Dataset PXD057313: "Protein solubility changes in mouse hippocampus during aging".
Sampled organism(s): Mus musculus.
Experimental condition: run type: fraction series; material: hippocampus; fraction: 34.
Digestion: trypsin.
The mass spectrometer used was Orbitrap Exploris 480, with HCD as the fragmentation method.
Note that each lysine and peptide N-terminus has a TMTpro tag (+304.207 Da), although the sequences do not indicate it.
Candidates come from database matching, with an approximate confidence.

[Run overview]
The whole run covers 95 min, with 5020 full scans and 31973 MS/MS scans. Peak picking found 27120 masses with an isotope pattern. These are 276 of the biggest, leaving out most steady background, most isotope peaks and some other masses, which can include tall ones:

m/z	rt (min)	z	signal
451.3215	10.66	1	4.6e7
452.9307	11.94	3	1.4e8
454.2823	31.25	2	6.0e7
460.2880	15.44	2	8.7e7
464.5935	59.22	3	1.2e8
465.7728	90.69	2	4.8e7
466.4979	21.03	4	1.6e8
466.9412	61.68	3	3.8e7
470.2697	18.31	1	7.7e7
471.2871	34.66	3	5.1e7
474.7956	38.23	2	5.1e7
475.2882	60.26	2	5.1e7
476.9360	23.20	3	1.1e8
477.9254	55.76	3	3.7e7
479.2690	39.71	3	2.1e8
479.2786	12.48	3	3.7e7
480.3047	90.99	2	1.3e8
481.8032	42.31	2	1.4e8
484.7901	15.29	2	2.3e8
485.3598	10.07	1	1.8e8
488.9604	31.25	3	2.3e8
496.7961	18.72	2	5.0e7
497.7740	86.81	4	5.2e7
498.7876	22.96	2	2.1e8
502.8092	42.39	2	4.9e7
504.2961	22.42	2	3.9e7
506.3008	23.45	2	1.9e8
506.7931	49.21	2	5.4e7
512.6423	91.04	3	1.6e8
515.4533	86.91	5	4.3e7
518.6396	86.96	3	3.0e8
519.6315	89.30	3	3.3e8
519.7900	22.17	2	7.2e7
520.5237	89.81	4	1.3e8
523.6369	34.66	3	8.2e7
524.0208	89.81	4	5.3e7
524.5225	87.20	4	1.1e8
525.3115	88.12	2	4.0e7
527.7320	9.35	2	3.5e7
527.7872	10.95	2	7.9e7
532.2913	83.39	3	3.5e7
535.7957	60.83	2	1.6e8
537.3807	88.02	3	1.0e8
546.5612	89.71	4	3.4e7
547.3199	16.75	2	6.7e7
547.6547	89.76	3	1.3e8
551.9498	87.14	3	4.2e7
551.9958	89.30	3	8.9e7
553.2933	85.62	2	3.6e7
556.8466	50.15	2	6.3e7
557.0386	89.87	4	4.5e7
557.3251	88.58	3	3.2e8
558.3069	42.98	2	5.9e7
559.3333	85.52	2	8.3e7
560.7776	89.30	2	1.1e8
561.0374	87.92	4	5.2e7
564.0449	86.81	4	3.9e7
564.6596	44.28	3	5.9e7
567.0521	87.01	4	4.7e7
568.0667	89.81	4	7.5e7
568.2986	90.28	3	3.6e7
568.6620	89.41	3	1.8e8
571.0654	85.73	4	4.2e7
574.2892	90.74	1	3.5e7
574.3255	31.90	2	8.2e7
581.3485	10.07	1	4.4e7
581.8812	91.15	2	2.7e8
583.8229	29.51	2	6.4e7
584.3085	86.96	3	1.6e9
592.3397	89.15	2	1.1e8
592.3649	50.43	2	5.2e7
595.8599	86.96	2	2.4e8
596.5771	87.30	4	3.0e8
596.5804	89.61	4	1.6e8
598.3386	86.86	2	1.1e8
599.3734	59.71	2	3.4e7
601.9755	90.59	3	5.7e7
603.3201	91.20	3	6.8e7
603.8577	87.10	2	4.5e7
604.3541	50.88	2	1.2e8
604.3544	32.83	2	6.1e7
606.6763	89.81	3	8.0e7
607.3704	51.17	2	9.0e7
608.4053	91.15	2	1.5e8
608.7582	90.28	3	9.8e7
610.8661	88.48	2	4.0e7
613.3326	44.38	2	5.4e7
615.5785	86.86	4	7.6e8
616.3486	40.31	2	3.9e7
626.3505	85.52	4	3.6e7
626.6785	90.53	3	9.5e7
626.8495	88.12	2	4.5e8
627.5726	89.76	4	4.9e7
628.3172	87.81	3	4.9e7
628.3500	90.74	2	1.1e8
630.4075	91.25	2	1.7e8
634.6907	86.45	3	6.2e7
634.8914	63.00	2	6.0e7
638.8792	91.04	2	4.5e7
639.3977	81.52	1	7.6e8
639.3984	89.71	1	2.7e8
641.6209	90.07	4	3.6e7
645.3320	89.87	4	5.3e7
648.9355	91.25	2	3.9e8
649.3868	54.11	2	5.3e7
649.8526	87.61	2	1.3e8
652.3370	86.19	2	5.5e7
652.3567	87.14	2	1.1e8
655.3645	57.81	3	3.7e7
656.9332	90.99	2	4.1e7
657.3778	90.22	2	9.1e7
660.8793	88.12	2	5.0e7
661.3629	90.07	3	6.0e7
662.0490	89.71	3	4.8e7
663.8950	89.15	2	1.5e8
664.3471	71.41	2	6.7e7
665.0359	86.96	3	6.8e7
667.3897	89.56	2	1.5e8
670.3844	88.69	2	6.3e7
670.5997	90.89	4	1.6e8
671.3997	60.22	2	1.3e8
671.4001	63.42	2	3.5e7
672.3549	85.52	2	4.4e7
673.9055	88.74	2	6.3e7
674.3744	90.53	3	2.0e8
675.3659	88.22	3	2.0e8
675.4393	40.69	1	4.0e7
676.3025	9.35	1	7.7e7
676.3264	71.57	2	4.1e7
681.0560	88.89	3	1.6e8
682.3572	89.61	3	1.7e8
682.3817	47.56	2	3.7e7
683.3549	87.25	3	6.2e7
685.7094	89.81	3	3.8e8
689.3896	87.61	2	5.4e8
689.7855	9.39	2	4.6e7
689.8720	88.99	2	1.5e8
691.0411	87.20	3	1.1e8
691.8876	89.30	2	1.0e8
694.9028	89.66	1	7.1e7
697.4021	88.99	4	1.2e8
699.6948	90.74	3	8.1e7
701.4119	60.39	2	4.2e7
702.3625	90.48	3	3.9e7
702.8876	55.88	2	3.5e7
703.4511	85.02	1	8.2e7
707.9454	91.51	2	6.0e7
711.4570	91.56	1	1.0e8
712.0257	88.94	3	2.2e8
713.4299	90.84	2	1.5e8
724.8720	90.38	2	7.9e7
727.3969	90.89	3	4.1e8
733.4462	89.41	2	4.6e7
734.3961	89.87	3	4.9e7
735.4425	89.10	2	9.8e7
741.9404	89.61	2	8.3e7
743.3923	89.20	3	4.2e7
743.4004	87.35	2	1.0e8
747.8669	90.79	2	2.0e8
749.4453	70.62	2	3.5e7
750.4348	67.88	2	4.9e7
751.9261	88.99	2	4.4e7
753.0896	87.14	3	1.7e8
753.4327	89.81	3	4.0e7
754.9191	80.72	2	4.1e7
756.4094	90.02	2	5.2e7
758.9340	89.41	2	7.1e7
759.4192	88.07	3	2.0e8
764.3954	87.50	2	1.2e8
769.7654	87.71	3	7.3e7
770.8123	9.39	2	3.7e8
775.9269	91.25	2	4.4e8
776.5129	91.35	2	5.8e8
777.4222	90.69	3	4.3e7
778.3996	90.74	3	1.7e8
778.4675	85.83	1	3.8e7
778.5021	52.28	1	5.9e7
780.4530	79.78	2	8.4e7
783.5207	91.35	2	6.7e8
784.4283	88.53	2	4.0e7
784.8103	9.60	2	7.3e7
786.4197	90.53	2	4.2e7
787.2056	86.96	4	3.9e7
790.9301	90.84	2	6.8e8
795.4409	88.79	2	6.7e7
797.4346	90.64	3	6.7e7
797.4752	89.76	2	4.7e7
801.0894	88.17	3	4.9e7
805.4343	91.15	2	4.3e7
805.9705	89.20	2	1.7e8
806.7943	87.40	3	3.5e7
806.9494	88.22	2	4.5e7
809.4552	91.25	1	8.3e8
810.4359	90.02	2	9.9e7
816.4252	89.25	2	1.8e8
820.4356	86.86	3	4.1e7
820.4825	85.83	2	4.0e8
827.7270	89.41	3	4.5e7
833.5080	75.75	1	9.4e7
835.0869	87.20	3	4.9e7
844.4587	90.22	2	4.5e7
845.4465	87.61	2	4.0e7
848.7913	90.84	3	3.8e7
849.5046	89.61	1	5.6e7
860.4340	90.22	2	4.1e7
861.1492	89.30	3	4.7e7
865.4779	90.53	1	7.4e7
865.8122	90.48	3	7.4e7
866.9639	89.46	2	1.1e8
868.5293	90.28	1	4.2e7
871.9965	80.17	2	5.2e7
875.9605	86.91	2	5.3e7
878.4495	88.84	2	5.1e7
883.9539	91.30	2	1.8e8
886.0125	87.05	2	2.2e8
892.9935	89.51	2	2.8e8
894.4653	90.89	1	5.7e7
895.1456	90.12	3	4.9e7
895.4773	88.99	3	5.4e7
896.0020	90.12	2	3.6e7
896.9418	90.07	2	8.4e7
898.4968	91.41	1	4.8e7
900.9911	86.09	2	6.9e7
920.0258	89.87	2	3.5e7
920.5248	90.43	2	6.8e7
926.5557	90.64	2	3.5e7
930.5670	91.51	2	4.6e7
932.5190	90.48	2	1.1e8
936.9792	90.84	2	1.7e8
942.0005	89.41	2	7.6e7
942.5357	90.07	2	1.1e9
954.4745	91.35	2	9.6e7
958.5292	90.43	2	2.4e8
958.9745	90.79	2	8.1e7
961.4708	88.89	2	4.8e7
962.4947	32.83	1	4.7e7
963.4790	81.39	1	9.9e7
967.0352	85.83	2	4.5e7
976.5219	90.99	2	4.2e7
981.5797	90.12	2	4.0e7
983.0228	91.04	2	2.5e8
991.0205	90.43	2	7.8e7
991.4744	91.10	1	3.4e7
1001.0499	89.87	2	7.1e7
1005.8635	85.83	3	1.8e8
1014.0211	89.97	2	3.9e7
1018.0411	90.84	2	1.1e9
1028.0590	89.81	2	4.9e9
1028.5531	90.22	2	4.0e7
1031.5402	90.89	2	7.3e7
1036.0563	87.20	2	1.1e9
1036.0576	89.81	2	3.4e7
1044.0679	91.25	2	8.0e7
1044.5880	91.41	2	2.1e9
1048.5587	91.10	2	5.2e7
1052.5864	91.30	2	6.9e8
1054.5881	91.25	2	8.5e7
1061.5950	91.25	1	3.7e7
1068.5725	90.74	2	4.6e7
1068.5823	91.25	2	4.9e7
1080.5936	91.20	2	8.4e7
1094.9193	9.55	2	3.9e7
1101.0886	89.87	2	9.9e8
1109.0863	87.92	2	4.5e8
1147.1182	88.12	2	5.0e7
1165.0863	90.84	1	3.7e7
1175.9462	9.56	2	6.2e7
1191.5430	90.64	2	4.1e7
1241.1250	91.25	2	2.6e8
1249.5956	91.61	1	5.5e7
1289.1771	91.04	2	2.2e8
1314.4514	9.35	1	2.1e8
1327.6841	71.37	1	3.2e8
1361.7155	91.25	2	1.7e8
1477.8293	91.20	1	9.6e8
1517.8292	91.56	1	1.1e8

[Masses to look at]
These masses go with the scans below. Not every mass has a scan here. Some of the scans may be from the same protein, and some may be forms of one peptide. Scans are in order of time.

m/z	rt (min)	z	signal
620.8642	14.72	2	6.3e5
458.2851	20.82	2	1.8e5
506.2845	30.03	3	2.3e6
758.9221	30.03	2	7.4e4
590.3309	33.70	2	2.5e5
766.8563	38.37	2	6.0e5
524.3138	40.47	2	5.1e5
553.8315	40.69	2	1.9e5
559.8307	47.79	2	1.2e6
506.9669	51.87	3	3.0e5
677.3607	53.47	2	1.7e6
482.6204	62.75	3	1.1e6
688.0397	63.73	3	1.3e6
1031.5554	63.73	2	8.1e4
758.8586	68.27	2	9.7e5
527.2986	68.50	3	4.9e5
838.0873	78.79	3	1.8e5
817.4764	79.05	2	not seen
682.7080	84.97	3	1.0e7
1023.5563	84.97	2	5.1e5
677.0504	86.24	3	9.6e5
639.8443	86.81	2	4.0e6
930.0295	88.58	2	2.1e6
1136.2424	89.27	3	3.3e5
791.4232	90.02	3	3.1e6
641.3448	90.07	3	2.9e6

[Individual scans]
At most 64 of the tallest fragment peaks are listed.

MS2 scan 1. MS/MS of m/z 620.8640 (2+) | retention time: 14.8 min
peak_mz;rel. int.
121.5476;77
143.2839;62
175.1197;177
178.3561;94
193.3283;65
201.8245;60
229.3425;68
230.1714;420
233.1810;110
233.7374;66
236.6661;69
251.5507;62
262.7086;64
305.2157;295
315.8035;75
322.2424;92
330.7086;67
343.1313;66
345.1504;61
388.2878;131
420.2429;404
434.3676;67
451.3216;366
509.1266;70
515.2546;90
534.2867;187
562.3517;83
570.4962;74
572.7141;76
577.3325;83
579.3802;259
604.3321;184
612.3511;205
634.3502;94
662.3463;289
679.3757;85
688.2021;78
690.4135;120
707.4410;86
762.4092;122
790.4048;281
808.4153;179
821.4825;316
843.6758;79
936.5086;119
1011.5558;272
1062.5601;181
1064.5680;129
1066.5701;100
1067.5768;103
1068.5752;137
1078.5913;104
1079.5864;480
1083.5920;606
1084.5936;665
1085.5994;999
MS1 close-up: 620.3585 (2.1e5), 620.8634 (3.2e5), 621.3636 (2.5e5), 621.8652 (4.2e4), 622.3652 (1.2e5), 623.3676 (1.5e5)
Labelled peaks: no ion series assigned
Candidates, best first: unassigned

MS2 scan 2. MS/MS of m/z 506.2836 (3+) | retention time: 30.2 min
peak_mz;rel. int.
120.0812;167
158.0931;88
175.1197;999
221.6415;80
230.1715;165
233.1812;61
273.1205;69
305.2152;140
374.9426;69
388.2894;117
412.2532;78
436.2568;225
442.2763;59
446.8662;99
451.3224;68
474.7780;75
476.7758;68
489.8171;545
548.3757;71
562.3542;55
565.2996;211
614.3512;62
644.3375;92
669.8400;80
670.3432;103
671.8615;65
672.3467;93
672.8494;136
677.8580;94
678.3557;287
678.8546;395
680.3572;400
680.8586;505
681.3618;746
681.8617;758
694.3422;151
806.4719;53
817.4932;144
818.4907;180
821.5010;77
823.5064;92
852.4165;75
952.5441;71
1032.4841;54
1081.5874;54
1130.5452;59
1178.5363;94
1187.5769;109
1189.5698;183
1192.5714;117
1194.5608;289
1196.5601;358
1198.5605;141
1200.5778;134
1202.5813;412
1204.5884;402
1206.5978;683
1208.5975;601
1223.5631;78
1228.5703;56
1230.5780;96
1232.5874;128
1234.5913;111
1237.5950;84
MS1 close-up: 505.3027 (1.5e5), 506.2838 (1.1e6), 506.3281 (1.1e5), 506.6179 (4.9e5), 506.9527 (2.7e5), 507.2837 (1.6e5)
Labelled peaks: y1 (175.1197) | b1 (436.2568) | b2 (565.2996) | b3 (694.3422) | whole tag (305.2152) | y4 (823.5064) | y1-NH3 (158.0931) | y4++ (412.2532) | y5 (952.5441) | y2-NH3 (273.1205) | y5++ (476.7758) | b6++ (671.8615) | b5++ (614.3512) | y6 (1081.5874) | y4-NH3 (806.4719)
Candidates, best first:
  MEETKDR	0.99

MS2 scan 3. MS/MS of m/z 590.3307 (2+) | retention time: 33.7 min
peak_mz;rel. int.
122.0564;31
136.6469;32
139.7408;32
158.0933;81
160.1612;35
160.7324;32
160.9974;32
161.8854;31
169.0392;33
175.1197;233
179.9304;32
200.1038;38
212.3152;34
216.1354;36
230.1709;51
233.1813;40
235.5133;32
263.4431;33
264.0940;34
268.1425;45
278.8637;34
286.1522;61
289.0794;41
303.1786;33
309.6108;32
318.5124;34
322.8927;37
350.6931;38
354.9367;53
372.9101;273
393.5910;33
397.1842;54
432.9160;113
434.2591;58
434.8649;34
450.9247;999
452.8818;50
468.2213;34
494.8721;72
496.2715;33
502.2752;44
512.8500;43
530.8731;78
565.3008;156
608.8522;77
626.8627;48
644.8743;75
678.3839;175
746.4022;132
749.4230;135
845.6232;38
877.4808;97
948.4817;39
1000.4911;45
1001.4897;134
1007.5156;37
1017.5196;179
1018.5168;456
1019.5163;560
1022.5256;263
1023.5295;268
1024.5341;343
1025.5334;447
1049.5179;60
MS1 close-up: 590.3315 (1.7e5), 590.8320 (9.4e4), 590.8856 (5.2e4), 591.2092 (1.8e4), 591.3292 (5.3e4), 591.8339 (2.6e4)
Labelled peaks: y1 (175.1197) | b3 (678.3839) | b2 (565.3008) | b4 (749.4230) | y6 (746.4022) | b5 (877.4808) | y1-NH3 (158.0933) | y2-NH3 (286.1522) | b1 (434.2591) | y4 (502.2752) | y2 (303.1786)
Candidates, best first:
  EMIAQQR	0.99

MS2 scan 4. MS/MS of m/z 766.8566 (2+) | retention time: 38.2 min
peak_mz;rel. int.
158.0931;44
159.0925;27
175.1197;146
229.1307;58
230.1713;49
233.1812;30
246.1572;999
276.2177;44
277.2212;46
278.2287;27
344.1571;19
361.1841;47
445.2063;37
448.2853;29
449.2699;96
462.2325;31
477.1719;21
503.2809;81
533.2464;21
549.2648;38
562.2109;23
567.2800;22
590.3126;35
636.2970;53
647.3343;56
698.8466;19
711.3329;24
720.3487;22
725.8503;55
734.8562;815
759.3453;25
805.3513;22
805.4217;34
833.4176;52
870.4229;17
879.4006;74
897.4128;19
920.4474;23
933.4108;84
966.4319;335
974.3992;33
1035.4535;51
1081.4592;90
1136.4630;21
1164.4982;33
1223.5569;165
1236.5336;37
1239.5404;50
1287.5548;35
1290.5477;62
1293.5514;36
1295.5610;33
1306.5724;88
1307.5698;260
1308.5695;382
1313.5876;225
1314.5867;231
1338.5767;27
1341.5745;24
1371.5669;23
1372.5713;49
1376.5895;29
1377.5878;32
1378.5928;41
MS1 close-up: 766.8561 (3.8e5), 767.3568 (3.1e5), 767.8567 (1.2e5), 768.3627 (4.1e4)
Labelled peaks: y2 (246.1572) | precursor-CH4SO++ (734.8562) | y9 (966.4319) | b9-CH4SO (1223.5569) | y1 (175.1197) | y10 (1081.4592) | b2-CH4SO (503.2809) | y8 (879.4006) | y2-NH3 (229.1307) | b4-CH4SO (647.3343) | y6 (636.2970) | b5-CH4SO (833.4176) | y3 (361.1841) | y1-NH3 (158.0931) | y5 (549.2648) | y4-NH3 (445.2063) | b3-CH4SO (590.3126) | b9 (1287.5548) | y4 (462.2325) | imm(W) (159.0925) | b4 (711.3329) | b6-CH4SO (920.4474) | y7-NH3 (805.3513) | b2 (567.2800) | b5 (897.4128) | y3-NH3 (344.1571)
Candidates, best first:
  M[+15.9949]DSGWSSTDAR	0.99

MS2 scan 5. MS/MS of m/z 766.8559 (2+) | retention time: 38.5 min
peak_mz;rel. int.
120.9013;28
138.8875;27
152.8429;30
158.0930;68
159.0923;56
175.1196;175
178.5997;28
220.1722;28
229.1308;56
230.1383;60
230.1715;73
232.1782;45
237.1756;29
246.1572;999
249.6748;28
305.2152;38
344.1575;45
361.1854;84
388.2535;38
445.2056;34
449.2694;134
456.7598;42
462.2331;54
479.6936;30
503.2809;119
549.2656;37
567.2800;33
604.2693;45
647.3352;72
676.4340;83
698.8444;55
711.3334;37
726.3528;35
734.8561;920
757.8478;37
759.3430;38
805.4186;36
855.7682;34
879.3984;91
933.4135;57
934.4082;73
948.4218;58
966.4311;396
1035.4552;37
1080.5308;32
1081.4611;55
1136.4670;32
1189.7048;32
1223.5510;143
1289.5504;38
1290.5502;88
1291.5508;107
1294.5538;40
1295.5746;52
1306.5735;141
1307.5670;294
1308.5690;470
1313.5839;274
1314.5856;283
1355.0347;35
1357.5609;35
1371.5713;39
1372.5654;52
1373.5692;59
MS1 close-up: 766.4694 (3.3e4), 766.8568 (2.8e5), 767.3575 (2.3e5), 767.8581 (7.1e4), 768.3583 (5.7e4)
Same precursor as scan 4 and at about the same time. Shared peaks include scan 4's y1, y2, y3, y4, y5, y8, y9 and y10.
Labelled peaks: y2 (246.1572) | precursor-CH4SO++ (734.8561) | y9 (966.4311) | y1 (175.1196) | b9-CH4SO (1223.5510) | b2-CH4SO (503.2809) | y8 (879.3984) | y3 (361.1854) | b4-CH4SO (647.3352) | y1-NH3 (158.0930) | y9-H2O (948.4218) | imm(W) (159.0923) | y2-NH3 (229.1308) | y10 (1081.4611) | y4 (462.2331) | y3-NH3 (344.1575) | whole tag (305.2152) | precursor-H2O++ (757.8478) | b4 (711.3334) | y5 (549.2656) | y4-NH3 (445.2056) | b2 (567.2800)
Candidates, best first:
  M[+15.9949]DSGWSSTDAR	0.99

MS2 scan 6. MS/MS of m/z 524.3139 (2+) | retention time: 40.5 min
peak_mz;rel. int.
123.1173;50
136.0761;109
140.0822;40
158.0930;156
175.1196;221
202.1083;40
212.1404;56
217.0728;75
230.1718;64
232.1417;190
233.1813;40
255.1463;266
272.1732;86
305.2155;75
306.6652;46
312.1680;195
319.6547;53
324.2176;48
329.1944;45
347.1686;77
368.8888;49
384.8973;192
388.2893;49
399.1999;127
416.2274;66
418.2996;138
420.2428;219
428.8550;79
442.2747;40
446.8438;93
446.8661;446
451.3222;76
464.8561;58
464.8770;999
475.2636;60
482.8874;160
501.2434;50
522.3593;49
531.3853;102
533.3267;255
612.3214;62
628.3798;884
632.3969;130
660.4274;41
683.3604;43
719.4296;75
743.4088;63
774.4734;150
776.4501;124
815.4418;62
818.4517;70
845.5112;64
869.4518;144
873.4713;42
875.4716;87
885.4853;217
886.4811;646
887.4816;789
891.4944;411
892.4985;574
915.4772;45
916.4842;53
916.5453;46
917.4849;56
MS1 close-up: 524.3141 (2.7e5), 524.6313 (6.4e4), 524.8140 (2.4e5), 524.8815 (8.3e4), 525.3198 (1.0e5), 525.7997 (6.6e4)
Labelled peaks: y6 (628.3798) | y2-NH3 (255.1463) | b2 (533.3267) | y1 (175.1196) | b1 (420.2428) | y3-NH3 (312.1680) | y1-NH3 (158.0930) | b3 (632.3969) | y4-NH3 (399.1999) | b5 (776.4501) | y2 (272.1732) | b4 (719.4296) | whole tag (305.2155) | y4 (416.2274) | y3 (329.1944)
Candidates, best first:
  DIVSGPR	0.99

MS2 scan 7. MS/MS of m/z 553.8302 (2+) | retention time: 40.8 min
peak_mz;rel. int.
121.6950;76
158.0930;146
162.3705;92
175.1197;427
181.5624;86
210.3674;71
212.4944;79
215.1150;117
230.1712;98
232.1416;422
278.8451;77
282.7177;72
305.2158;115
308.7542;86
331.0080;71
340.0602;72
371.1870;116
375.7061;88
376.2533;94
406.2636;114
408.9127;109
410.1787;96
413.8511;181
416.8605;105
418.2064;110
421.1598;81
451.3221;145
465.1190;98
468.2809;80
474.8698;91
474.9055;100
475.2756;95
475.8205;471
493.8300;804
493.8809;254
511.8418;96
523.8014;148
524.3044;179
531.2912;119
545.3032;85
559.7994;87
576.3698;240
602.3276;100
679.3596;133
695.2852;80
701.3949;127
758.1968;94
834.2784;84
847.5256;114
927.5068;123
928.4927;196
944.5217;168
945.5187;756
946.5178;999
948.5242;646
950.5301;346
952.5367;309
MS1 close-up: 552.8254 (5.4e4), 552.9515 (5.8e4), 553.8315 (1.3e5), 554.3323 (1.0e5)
Labelled peaks: y1 (175.1197) | y2 (232.1416) | b3 (576.3698) | y1-NH3 (158.0930) | y7 (701.3949) | y5 (531.2912) | y2-NH3 (215.1150) | whole tag (305.2158) | b1 (406.2636) | y4 (418.2064) | y6 (602.3276)
Candidates, best first:
  TVAIGEGR	0.99

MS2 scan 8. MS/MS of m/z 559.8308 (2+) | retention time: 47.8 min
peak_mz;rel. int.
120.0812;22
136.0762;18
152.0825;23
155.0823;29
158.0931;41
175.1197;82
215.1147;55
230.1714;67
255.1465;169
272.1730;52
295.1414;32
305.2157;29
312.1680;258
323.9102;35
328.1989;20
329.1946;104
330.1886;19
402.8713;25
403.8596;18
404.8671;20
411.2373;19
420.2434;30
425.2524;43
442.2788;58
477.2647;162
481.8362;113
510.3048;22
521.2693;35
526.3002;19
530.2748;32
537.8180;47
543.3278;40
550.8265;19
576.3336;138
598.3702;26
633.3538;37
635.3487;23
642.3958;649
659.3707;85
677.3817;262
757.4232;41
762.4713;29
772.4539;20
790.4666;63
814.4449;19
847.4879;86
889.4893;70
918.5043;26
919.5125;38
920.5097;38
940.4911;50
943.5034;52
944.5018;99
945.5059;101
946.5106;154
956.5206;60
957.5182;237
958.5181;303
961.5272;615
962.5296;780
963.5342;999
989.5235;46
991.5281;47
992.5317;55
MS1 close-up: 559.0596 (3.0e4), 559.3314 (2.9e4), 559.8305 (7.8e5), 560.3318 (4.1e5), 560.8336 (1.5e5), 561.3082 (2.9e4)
Labelled peaks: y6 (642.3958) | b4 (677.3817) | y3-NH3 (312.1680) | y2-NH3 (255.1465) | b2 (477.2647) | b3 (576.3336) | y3 (329.1946) | b6 (847.4879) | b4-H2O (659.3707) | y1 (175.1197) | b5 (790.4666) | y4 (442.2788) | y2 (272.1730) | y4-NH3 (425.2524) | y1-NH3 (158.0931) | y7 (757.4232) | y5 (543.3278) | a5 (762.4713) | whole tag (305.2157) | b5-H2O (772.4539) | y5-NH3 (526.3002) | precursor-H2O++ (550.8265)
Candidates, best first:
  GDVTIGPR	0.99

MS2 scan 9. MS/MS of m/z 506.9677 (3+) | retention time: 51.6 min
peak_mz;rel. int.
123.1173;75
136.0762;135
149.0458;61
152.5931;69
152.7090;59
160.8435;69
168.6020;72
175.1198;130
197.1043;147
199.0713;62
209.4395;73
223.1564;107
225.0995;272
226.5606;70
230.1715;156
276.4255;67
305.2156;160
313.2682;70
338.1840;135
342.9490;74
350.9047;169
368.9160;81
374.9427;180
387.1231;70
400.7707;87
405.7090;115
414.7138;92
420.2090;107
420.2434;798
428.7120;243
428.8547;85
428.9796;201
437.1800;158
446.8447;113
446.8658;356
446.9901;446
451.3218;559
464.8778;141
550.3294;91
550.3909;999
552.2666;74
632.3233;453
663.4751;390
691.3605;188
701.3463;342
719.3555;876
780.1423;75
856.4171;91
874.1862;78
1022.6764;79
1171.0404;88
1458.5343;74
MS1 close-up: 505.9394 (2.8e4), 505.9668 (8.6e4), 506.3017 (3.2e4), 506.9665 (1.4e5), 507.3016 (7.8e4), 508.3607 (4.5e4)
Labelled peaks: y2 (550.3909) | b4 (719.3555) | b1 (420.2434) | y1 (451.3218) | b3 (632.3233) | y3 (663.4751) | b4-H2O (701.3463) | internal SH (225.0995) | b5++ (428.7120) | a4 (691.3605) | whole tag (305.2156) | internal PDSH (437.1800) | internal SH-CO (197.1043) | internal SHI (338.1840) | y7++ (550.3294) | b5 (856.4171) | y4++ (400.7707)
Candidates, best first:
  DPDSHIVK	0.99

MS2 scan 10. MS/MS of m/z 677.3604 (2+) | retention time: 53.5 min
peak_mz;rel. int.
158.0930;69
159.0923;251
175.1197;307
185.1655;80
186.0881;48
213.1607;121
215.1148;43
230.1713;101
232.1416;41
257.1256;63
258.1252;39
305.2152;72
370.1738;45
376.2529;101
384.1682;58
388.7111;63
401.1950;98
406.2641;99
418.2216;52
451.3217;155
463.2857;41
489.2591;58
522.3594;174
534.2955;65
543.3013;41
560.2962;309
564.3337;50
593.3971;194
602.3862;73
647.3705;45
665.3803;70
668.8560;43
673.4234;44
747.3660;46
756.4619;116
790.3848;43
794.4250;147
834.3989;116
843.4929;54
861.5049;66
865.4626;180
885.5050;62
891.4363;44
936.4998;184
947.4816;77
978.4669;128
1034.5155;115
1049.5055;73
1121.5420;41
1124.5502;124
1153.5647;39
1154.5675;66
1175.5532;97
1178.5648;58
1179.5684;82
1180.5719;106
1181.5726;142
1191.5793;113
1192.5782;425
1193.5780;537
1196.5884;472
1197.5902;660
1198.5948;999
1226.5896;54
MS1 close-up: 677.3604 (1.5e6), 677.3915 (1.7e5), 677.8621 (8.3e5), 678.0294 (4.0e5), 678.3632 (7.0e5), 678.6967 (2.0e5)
Labelled peaks: y5 (560.2962) | y1 (175.1197) | imm(W) (159.0923) | b7 (936.4998) | b6 (865.4626) | b5 (794.4250) | y9 (978.4669) | b1 (376.2529) | y3-NH3 (401.1950) | whole tag (305.2152) | b4 (665.3803) | y1-NH3 (158.0930) | y4 (489.2591) | y3 (418.2216) | b3 (564.3337) | b4-H2O (647.3705) | y8 (891.4363) | y2-NH3 (215.1148) | y7 (790.3848) | b2 (463.2857) | y2 (232.1416)
Candidates, best first:
  ASTTEAAWGR	0.99
Probably co-isolated: TPVASTHSISSATTPDR, 3+, precursor 678.03. Ions: b3 (602.3862) | b4 (673.4234) | y7 (747.3660) | y8 (834.3989) | b6 (861.5049) | y9 (947.4816) | y10 (1034.5155)

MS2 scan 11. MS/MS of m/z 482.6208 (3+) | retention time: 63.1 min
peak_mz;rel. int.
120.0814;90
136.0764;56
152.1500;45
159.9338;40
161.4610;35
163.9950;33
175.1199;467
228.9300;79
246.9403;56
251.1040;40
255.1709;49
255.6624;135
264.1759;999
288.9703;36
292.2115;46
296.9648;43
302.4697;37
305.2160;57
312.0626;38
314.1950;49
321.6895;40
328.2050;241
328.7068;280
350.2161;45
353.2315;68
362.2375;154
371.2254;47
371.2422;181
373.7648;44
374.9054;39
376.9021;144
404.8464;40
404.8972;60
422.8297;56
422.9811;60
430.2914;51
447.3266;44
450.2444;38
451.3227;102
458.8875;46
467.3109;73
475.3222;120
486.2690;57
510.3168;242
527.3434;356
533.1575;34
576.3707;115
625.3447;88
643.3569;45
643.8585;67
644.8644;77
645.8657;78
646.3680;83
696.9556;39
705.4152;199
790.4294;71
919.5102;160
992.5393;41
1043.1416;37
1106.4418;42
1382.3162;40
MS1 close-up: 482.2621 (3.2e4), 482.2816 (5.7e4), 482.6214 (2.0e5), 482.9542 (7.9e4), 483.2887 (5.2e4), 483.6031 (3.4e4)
Labelled peaks: y4++ (264.1759) | y1 (175.1199) | y4 (527.3434) | y4-NH3 (510.3168) | b4 (705.4152) | b6 (919.5102) | b1 (362.2375) | y4-NH3++ (255.6624) | b2 (475.3222) | b3 (576.3707) | y5-NH3 (625.3447) | internal PVR (353.2315) | y8++ (486.2690) | whole tag (305.2160) | y3 (430.2914) | y2-NH3 (314.1950) | y6++ (371.2254) | a2 (447.3266) | y5++ (321.6895)
Candidates, best first:
  GLTEVDPVRR	0.99

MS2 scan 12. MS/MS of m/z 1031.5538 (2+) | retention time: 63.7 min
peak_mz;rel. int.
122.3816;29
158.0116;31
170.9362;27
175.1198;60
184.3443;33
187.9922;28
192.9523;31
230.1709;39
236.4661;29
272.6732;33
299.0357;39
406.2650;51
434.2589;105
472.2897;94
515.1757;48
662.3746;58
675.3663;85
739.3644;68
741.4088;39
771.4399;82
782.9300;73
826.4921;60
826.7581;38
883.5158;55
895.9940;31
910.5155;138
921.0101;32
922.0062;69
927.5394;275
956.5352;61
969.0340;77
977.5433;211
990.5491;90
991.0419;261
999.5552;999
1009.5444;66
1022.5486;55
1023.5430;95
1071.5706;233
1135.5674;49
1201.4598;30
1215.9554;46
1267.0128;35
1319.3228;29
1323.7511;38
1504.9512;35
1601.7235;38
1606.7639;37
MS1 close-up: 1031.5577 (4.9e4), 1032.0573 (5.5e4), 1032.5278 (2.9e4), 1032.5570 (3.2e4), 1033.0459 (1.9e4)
Labelled peaks: precursor-CH4SO++ (999.5552) | y8 (927.5394) | b8-CH4SO (1071.5706) | y8-NH3 (910.5155) | b1 (434.2589) | y4 (472.2897) | b4-CH4SO (675.3663) | b4 (739.3644) | b7-CH4SO (956.5352) | y1 (175.1198) | y7 (826.4921) | y12++ (662.3746) | precursor-H2O++ (1022.5486) | a1 (406.2650) | b8 (1135.5674) | y14++ (741.4088) | y12 (1323.7511)
Candidates, best first:
  EM[+15.9949]GTPLADTPTRPVTR	0.90

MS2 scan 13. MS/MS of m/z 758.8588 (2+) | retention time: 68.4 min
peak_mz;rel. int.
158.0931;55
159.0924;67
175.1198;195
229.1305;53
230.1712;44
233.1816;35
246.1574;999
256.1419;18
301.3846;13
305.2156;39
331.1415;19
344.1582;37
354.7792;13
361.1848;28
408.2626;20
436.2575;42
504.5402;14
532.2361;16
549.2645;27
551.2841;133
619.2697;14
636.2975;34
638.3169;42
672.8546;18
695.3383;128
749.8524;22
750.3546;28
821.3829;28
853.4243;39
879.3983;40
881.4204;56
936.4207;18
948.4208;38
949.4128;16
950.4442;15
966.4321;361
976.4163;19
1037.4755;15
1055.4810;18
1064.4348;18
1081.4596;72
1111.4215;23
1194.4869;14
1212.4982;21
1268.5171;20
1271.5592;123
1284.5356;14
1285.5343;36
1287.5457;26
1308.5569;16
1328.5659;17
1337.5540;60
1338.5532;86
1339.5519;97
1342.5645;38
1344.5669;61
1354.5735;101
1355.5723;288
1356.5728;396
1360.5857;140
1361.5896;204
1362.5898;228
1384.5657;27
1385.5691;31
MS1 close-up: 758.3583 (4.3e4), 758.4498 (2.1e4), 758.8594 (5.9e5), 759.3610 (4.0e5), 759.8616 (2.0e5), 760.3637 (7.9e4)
Compared with scan 5, the neutral mass is about 15.99 Da lighter. Shared peaks include that scan's y1, y2, y3, y5, y8, y9 and y10. Shifted by that mass: that scan's b2 to 551.2841, b4 to 695.3383.
Labelled peaks: y2 (246.1574) | y9 (966.4321) | y1 (175.1198) | b2 (551.2841) | b4 (695.3383) | b9 (1271.5592) | y10 (1081.4596) | imm(W) (159.0924) | b5 (881.4204) | y1-NH3 (158.0931) | y2-NH3 (229.1305) | b3 (638.3169) | b1 (436.2575) | y8 (879.3983) | whole tag (305.2156) | a5 (853.4243) | y9-H2O (948.4208) | y3-NH3 (344.1582) | y6 (636.2975) | y3 (361.1848) | precursor-H2O++ 13C (750.3546) | y5 (549.2645) | precursor-H2O++ (749.8524) | a1 (408.2626) | internal SGW (331.1415) | y10-NH3 (1064.4348) | b7 (1055.4810) | y5-NH3 (532.2361) | y9-NH3 (949.4128) | b6-H2O (950.4442) | b7-H2O (1037.4755) | y6-NH3 (619.2697)
Candidates, best first:
  MDSGWSSTDAR	0.99

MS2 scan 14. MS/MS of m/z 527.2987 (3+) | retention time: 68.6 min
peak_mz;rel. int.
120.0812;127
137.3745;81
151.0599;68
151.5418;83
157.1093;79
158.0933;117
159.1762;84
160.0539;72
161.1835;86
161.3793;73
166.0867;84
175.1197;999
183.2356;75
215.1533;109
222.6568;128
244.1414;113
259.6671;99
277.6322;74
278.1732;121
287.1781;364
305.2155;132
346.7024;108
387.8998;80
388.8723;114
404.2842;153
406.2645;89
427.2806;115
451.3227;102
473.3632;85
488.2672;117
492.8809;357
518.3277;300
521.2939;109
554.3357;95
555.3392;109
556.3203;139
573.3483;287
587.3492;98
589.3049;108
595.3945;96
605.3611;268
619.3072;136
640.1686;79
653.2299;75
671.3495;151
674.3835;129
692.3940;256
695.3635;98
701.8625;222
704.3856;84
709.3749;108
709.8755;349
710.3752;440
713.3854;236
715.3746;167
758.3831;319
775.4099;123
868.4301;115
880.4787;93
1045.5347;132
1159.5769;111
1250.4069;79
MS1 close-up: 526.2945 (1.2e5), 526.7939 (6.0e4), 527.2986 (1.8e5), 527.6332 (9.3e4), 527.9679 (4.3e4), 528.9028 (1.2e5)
Labelled peaks: y1 (175.1197) | y4++ (287.1781) | y6-NH3 (758.3831) | b2 (518.3277) | y4 (573.3483) | b3 (605.3611) | b4 (692.3940) | b1 (404.2842) | y5-NH3 (671.3495) | y4-NH3 (556.3203) | y9-NH3 (1045.5347) | whole tag (305.2155) | b4-H2O (674.3835) | y3++ (222.6568) | y6 (775.4099) | y4-H2O++ (278.1732) | y8++ (488.2672) | y1-NH3 (158.0933) | y3-NH3 (427.2806) | y10-NH3 (1159.5769) | y4-H2O (555.3392) | precursor-H2O+++ (521.2939) | b3-H2O (587.3492) | y1-H2O (157.1093)
Candidates, best first:
  VNSSLSDELRR	0.99

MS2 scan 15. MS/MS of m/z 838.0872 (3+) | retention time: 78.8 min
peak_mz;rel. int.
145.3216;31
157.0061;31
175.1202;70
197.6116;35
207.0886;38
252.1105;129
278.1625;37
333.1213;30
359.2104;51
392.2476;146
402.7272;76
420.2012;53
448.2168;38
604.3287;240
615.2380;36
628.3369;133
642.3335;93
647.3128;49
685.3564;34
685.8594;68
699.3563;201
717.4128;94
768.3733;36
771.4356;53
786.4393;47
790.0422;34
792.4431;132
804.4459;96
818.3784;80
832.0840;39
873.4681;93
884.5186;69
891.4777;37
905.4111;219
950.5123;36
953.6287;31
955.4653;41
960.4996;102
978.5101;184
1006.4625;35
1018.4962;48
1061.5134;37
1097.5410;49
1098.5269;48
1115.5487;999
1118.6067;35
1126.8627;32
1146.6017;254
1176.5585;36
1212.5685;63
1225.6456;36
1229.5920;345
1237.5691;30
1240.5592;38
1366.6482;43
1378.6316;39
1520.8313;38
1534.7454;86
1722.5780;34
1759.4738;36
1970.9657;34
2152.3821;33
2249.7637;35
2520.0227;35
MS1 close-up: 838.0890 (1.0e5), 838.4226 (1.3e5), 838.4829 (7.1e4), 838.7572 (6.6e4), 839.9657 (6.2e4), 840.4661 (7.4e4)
Labelled peaks: y11 (1115.5487) | y12 (1229.5920) | b9 (1146.6017) | b3 (604.3287) | y9 (905.4111) | b11++ (699.3563) | b7 (978.5101) | b1 (392.2476) | internal HN (252.1105) | b7-H2O (960.4996) | b5 (804.4459) | b4 (717.4128) | b10++ (642.3335) | b6-H2O (873.4681) | y15 (1534.7454) | y8 (818.3784) | y1 (175.1202) | y12-NH3 (1212.5685) | internal PAHN (420.2012) | y6 (647.3128) | y11-H2O (1097.5410) | y10 (1018.4962) | y11-NH3 (1098.5269) | b5-H2O (786.4393) | y13 (1366.6482) | precursor-H2O+++ (832.0840) | y4 (448.2168) | b6 (891.4777) | a7 (950.5123) | a9 (1118.6067)
Candidates, best first:
  SPDLSSSPAHNPLSGNAQGSER	0.99

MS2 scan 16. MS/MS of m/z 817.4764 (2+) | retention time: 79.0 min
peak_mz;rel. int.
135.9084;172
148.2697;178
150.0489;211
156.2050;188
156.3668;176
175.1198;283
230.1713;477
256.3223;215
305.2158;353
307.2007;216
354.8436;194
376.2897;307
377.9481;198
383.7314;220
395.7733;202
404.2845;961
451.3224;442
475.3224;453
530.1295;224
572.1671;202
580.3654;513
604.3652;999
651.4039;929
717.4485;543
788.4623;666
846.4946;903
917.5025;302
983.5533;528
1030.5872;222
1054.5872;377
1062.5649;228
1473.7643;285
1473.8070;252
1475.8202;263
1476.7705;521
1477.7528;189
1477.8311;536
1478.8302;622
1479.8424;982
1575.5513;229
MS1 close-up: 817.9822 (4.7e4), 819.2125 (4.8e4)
Labelled peaks: b3 (604.3652) | b1 (404.2845) | y3 (651.4039) | b5 (846.4946) | y4 (788.4623) | b4 (717.4485) | b6 (983.5533) | y2 (580.3654) | b2 (475.3224) | y1 (451.3224) | b7 (1054.5872) | whole tag (305.2158) | a1 (376.2897) | y5 (917.5025) | y6 (1030.5872)
Candidates, best first:
  VAEIEHAEK	0.99

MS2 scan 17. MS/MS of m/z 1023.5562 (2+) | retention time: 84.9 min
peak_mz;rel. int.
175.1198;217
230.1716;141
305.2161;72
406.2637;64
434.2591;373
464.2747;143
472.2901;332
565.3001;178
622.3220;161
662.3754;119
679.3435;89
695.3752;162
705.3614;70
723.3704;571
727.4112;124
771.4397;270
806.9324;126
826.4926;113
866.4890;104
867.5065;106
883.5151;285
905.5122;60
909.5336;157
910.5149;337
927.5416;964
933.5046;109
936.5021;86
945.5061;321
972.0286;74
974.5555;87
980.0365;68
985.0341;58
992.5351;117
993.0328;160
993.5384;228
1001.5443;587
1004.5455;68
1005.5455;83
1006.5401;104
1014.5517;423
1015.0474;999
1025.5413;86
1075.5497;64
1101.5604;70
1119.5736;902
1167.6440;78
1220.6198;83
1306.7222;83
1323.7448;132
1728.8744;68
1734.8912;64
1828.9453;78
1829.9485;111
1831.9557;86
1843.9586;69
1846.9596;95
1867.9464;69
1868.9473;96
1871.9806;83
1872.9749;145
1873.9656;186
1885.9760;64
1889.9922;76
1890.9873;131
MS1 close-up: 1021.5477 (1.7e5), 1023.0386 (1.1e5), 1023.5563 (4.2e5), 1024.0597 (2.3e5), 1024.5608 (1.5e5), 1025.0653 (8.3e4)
Against scan 12, this peptide measures about 16.00 Da lighter. The peaks in common include that scan's b1, y1, y4, y7, y8, y12 and y12++. Shifted by that mass: scan 12's b4 to 723.3704, b8 to 1119.5736.
Labelled peaks: precursor-NH3++ (1015.0474) | y8 (927.5416) | b8 (1119.5736) | b4 (723.3704) | precursor-H2O++ (1014.5517) | b1 (434.2591) | y8-NH3 (910.5149) | y4 (472.2901) | y1 (175.1198) | b15 13C2 (1873.9656) | b2 (565.3001) | a4 (695.3752) | b3 (622.3220) | y8-H2O (909.5336) | b15 13C (1872.9749) | y8++ (464.2747) | y12 (1323.7448) | y15++ (806.9324) | y12++ (662.3754) | y7 (826.4926) | b6 (933.5046) | b7 13C2 (1006.5401) | b15++ (936.5021) | y9-NH3 (1025.5413) | b7 13C (1005.5455) | b9 (1220.6198) | y12-NH3 (1306.7222) | b15 (1871.9806) | whole tag (305.2161) | b4-H2O (705.3614) | b8-H2O (1101.5604) | b7 (1004.5455) | a1 (406.2637) | a6 (905.5122)
Candidates, best first:
  EMGTPLADTPTRPVTR	0.99

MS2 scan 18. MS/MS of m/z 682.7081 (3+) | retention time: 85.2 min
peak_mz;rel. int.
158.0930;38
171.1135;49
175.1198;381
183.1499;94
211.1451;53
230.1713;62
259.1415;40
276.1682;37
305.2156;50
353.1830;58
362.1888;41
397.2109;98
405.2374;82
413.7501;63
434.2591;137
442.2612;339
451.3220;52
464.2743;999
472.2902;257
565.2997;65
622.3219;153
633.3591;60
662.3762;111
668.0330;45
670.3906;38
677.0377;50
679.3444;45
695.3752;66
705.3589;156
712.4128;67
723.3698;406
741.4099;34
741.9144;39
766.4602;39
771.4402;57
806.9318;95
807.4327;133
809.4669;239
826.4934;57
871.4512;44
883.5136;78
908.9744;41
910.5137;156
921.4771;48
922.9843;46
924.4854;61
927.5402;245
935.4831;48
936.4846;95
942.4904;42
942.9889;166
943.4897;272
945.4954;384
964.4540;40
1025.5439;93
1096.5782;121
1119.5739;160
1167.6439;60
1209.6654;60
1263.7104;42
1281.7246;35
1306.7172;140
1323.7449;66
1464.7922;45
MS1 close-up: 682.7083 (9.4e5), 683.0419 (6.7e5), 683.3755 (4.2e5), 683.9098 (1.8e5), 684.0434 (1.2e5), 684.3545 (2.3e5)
Same neutral mass as scan 17, in a different charge state and at about the same time. Shared peaks include scan 17's y1, y4, y7, y8, y8++, y12, y12++ and y15++.
Labelled peaks: y8++ (464.2743) | b4 (723.3698) | y1 (175.1198) | y4 (472.2902) | y8 (927.5402) | y7-NH3 (809.4669) | b8 (1119.5739) | b4-H2O (705.3589) | y8-NH3 (910.5137) | b3 (622.3219) | y12-NH3 (1306.7172) | b1 (434.2591) | y15++ 13C (807.4327) | y10-NH3 (1096.5782) | y12++ (662.3762) | internal PLAD (397.2109) | y15++ (806.9318) | internal PL-CO (183.1499) | y9-NH3 (1025.5439) | y7-NH3++ (405.2374) | y6-NH3 (712.4128) | y12 (1323.7449) | a4 (695.3752) | b2 (565.2997) | y7++ (413.7501) | y11-NH3 (1209.6654) | y7 (826.4934) | internal PL (211.1451) | whole tag (305.2156) | precursor-NH3+++ (677.0377) | y14-NH3 (1464.7922) | y2-NH3 (259.1415) | y14++ 13C (741.9144) | y1-NH3 (158.0930) | y2 (276.1682) | y14++ (741.4099)
Candidates, best first:
  EMGTPLADTPTRPVTR	0.99

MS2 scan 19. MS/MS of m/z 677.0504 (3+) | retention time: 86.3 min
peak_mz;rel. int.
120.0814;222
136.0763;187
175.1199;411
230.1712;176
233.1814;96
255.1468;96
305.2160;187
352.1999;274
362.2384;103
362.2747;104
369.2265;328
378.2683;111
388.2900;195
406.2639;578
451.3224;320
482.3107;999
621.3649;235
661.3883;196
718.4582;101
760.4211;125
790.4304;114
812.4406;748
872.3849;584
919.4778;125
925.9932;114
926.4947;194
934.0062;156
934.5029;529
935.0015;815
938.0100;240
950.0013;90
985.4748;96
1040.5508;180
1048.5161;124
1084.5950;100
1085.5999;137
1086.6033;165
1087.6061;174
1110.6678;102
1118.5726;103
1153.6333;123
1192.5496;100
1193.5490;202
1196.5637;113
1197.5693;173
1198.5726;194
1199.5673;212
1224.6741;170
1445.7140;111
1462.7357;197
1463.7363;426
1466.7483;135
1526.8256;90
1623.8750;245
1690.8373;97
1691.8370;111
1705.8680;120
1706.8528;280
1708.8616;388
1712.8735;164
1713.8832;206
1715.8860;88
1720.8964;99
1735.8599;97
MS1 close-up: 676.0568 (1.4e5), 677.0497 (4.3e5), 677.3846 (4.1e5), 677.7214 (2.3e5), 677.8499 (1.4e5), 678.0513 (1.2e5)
Labelled peaks: y11++ (812.4406) | b1 (406.2639) | y1 (175.1199) | y11 (1623.8750) | imm(F) (120.0814) | b4 (661.3883) | whole tag (305.2160) | b6 (919.4778) | b7 (1048.5161) | b5 (790.4304) | a1 (378.2683) | y6 (1110.6678) | y3-NH3 (718.4582) | y10 (1526.8256)
Candidates, best first:
  TPSAEEEFVQKR	0.99

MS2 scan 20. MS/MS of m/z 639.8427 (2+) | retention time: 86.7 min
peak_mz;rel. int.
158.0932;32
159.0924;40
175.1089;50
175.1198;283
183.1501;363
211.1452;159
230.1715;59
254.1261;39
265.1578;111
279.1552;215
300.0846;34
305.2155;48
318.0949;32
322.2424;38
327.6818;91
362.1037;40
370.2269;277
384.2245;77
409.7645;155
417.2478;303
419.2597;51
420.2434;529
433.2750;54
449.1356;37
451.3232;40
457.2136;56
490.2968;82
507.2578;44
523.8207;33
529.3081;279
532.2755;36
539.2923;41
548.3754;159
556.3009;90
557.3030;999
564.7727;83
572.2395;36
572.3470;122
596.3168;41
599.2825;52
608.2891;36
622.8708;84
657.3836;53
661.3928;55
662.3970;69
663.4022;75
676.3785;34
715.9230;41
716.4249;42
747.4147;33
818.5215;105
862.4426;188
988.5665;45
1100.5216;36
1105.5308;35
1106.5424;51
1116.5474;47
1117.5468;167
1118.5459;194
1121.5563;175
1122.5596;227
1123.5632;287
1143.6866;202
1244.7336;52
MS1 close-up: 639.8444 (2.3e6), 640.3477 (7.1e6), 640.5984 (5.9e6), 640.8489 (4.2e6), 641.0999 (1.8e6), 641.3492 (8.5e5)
Labelled peaks: y3 (417.2478) | y1 (175.1198) | b5 (862.4426) | b2 (490.2968) | b1 (419.2597) | whole tag (305.2155) | imm(W) (159.0924) | y4 (532.2755) | b3 (676.3785) | b4 (747.4147) | y1-NH3 (158.0932)
Candidates, best first:
  NAWADIER	0.90

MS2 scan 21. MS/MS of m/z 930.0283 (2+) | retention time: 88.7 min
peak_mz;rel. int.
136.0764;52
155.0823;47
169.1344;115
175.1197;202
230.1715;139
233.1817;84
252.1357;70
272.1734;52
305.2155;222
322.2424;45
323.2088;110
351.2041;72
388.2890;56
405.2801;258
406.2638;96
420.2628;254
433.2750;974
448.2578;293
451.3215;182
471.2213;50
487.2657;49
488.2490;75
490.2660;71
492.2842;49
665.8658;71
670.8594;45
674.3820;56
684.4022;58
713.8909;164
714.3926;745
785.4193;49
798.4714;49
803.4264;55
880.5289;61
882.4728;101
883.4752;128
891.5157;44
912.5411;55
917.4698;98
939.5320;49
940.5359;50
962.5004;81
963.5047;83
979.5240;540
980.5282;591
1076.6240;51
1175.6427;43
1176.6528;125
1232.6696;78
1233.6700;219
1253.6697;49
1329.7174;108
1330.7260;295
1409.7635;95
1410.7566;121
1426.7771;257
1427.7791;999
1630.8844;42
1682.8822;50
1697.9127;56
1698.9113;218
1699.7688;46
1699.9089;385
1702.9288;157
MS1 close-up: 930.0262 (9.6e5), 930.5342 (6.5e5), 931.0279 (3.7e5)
Labelled peaks: b1 (433.2750) | y9 13C (980.5282) | y9 (979.5240) | internal PPGPV (448.2578) | a1 (405.2801) | y14 (1426.7771) | whole tag (305.2155) | y1 (175.1197) | y14++ (713.8909) | y13 (1329.7174) | y8 (882.4728) | y9-NH3 13C (963.5047) | y9-NH3 (962.5004) | y12 (1232.6696) | y4 (488.2490) | internal PGPV (351.2041) | y9++ (490.2660) | internal PPG (252.1357) | b6 (880.5289) | b4 (684.4022) | y4-NH3 (471.2213) | internal PPPSL (492.2842) | y7 (785.4193) | y11 (1175.6427)
Candidates, best first:
  QPPGPVPPPSLPSER	0.99

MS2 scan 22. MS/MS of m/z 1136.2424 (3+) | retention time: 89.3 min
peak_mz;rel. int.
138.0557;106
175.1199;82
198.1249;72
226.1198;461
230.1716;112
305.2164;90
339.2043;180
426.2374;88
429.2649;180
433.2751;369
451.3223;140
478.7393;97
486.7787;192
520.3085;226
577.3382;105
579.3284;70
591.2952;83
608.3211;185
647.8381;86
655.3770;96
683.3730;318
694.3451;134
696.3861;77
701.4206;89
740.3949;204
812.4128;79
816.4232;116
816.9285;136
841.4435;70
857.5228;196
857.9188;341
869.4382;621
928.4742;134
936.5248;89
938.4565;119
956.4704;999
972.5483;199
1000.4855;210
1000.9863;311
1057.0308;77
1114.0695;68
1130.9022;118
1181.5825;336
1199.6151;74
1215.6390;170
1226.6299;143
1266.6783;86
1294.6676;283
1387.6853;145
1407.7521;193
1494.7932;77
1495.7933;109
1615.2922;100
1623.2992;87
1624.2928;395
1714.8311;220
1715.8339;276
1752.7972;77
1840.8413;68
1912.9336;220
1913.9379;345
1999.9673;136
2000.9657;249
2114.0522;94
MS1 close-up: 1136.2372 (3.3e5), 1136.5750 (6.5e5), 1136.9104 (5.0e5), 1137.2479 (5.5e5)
Labelled peaks: b6 (956.4704) | b5 (869.4382) | internal PQ (226.1198) | b1 (433.2751) | y14 13C (1913.9379) | y12++ (857.9188) | b8 (1181.5825) | b3 (683.3730) | y15++ 13C (1000.9863) | b9 (1294.6676) | y12 13C (1715.8339) | y15 13C (2000.9657) | b2 (520.3085) | y12 (1714.8311) | y14 (1912.9336) | y15++ (1000.4855) | b4 (740.3949) | y5 (972.5483) | y4 (857.5228) | b10 (1407.7521) | y5++ (486.7787) | y7++ (608.3211) | internal PQL (339.2043) | y4++ (429.2649) | y7 (1215.6390) | y9 (1387.6853) | y1 (451.3223) | y15 (1999.9673) | a6 (928.4742) | y9++ (694.3451) | b6-H2O (938.4565) | b11 13C (1495.7933) | a3 (655.3770) | whole tag (305.2164) | y3 (701.4206) | internal SPQL (426.2374) | a9 (1266.6783) | b11 (1494.7932) | y16++ (1057.0308) | internal PQ-CO (198.1249) | a5 (841.4435)
Candidates, best first:
  QSYGESPQLLSPTPTEGDQDDRSYK	0.99

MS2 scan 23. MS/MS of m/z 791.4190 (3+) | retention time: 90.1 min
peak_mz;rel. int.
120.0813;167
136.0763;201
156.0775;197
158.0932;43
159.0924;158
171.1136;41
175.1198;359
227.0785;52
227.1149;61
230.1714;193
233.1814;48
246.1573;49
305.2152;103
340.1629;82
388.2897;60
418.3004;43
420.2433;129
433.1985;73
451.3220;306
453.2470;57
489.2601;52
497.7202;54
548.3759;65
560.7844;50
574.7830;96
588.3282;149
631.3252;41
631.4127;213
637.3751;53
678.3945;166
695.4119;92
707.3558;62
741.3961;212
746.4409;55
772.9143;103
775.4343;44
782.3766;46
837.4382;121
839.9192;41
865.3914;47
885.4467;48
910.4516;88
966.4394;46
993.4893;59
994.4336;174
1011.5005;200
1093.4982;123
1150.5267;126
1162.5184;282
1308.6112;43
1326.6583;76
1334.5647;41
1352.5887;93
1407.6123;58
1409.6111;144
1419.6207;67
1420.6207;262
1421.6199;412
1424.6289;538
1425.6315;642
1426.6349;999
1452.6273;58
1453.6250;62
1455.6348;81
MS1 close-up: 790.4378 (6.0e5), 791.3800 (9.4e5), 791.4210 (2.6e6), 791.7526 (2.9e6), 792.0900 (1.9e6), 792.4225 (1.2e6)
Labelled peaks: y1 (451.3220) | y3-CH4SO (631.4127) | b6 (1011.5005) | imm(F) (120.0813) | whole tag (305.2152) | b7++ (574.7830) | y3 (695.4119) | b5 (910.4516) | b6-H2O (993.4893) | y4-CH4SO (746.4409) | b8++ (631.3252)
Candidates, best first:
  EAFEETHLTSLDPM[+15.9949]K	0.90

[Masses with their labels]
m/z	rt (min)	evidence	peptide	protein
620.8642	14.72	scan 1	unknown	-
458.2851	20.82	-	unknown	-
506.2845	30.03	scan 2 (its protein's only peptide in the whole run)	MEETKDR	Fam210a (rests on one peptide)
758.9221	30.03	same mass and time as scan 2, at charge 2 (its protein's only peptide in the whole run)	MEETKDR	Fam210a (rests on one peptide)
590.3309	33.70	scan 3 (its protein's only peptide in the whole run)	EMIAQQR	Smndc1 (rests on one peptide)
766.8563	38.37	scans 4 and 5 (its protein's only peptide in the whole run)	M[+15.9949]DSGWSSTDAR	Ksr1 (rests on one peptide)
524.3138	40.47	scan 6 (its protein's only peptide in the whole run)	DIVSGPR	Tp53bp2 (rests on one peptide)
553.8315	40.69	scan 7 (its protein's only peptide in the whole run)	TVAIGEGR	Kank1 (rests on one peptide)
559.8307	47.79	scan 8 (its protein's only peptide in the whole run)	GDVTIGPR	Dctn6 (rests on one peptide)
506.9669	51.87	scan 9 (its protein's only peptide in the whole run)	DPDSHIVK	Kifbp (rests on one peptide)
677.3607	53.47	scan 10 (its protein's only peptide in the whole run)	ASTTEAAWGR	Slc2a13 (rests on one peptide)
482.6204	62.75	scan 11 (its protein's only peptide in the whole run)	GLTEVDPVRR	Elp1 (rests on one peptide)
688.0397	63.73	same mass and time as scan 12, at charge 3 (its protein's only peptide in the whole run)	EM[+15.9949]GTPLADTPTRPVTR	Dpysl5 (rests on one peptide)
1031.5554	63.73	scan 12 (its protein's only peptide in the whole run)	EM[+15.9949]GTPLADTPTRPVTR	Dpysl5 (rests on one peptide)
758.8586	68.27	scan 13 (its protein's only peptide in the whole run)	MDSGWSSTDAR	Ksr1 (rests on one peptide)
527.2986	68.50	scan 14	VNSSLSDELRR	Git1
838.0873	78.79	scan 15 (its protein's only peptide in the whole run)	SPDLSSSPAHNPLSGNAQGSER	Map3k13 (rests on one peptide)
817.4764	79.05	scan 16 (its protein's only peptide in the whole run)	VAEIEHAEK	Cct2 (rests on one peptide)
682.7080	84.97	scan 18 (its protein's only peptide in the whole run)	EMGTPLADTPTRPVTR	Dpysl5 (rests on one peptide)
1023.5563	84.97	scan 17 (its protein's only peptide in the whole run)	EMGTPLADTPTRPVTR	Dpysl5 (rests on one peptide)
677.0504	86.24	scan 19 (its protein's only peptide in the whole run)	TPSAEEEFVQKR	Ccdc9b (rests on one peptide)
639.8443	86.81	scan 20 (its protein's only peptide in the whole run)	NAWADIER	Snx4 (rests on one peptide)
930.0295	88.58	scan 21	QPPGPVPPPSLPSER	Git1
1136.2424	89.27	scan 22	QSYGESPQLLSPTPTEGDQDDRSYK	Ablim2
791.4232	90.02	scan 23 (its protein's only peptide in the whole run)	EAFEETHLTSLDPM[+15.9949]K	Pnpo (rests on one peptide)
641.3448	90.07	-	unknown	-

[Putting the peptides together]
- Scans 14 and 21: 2 peptides of ARF GTPase-activating protein GIT1 (Git1, Q68FF6). These scans cover residues 455-465 and 482-496 of its 770 residues.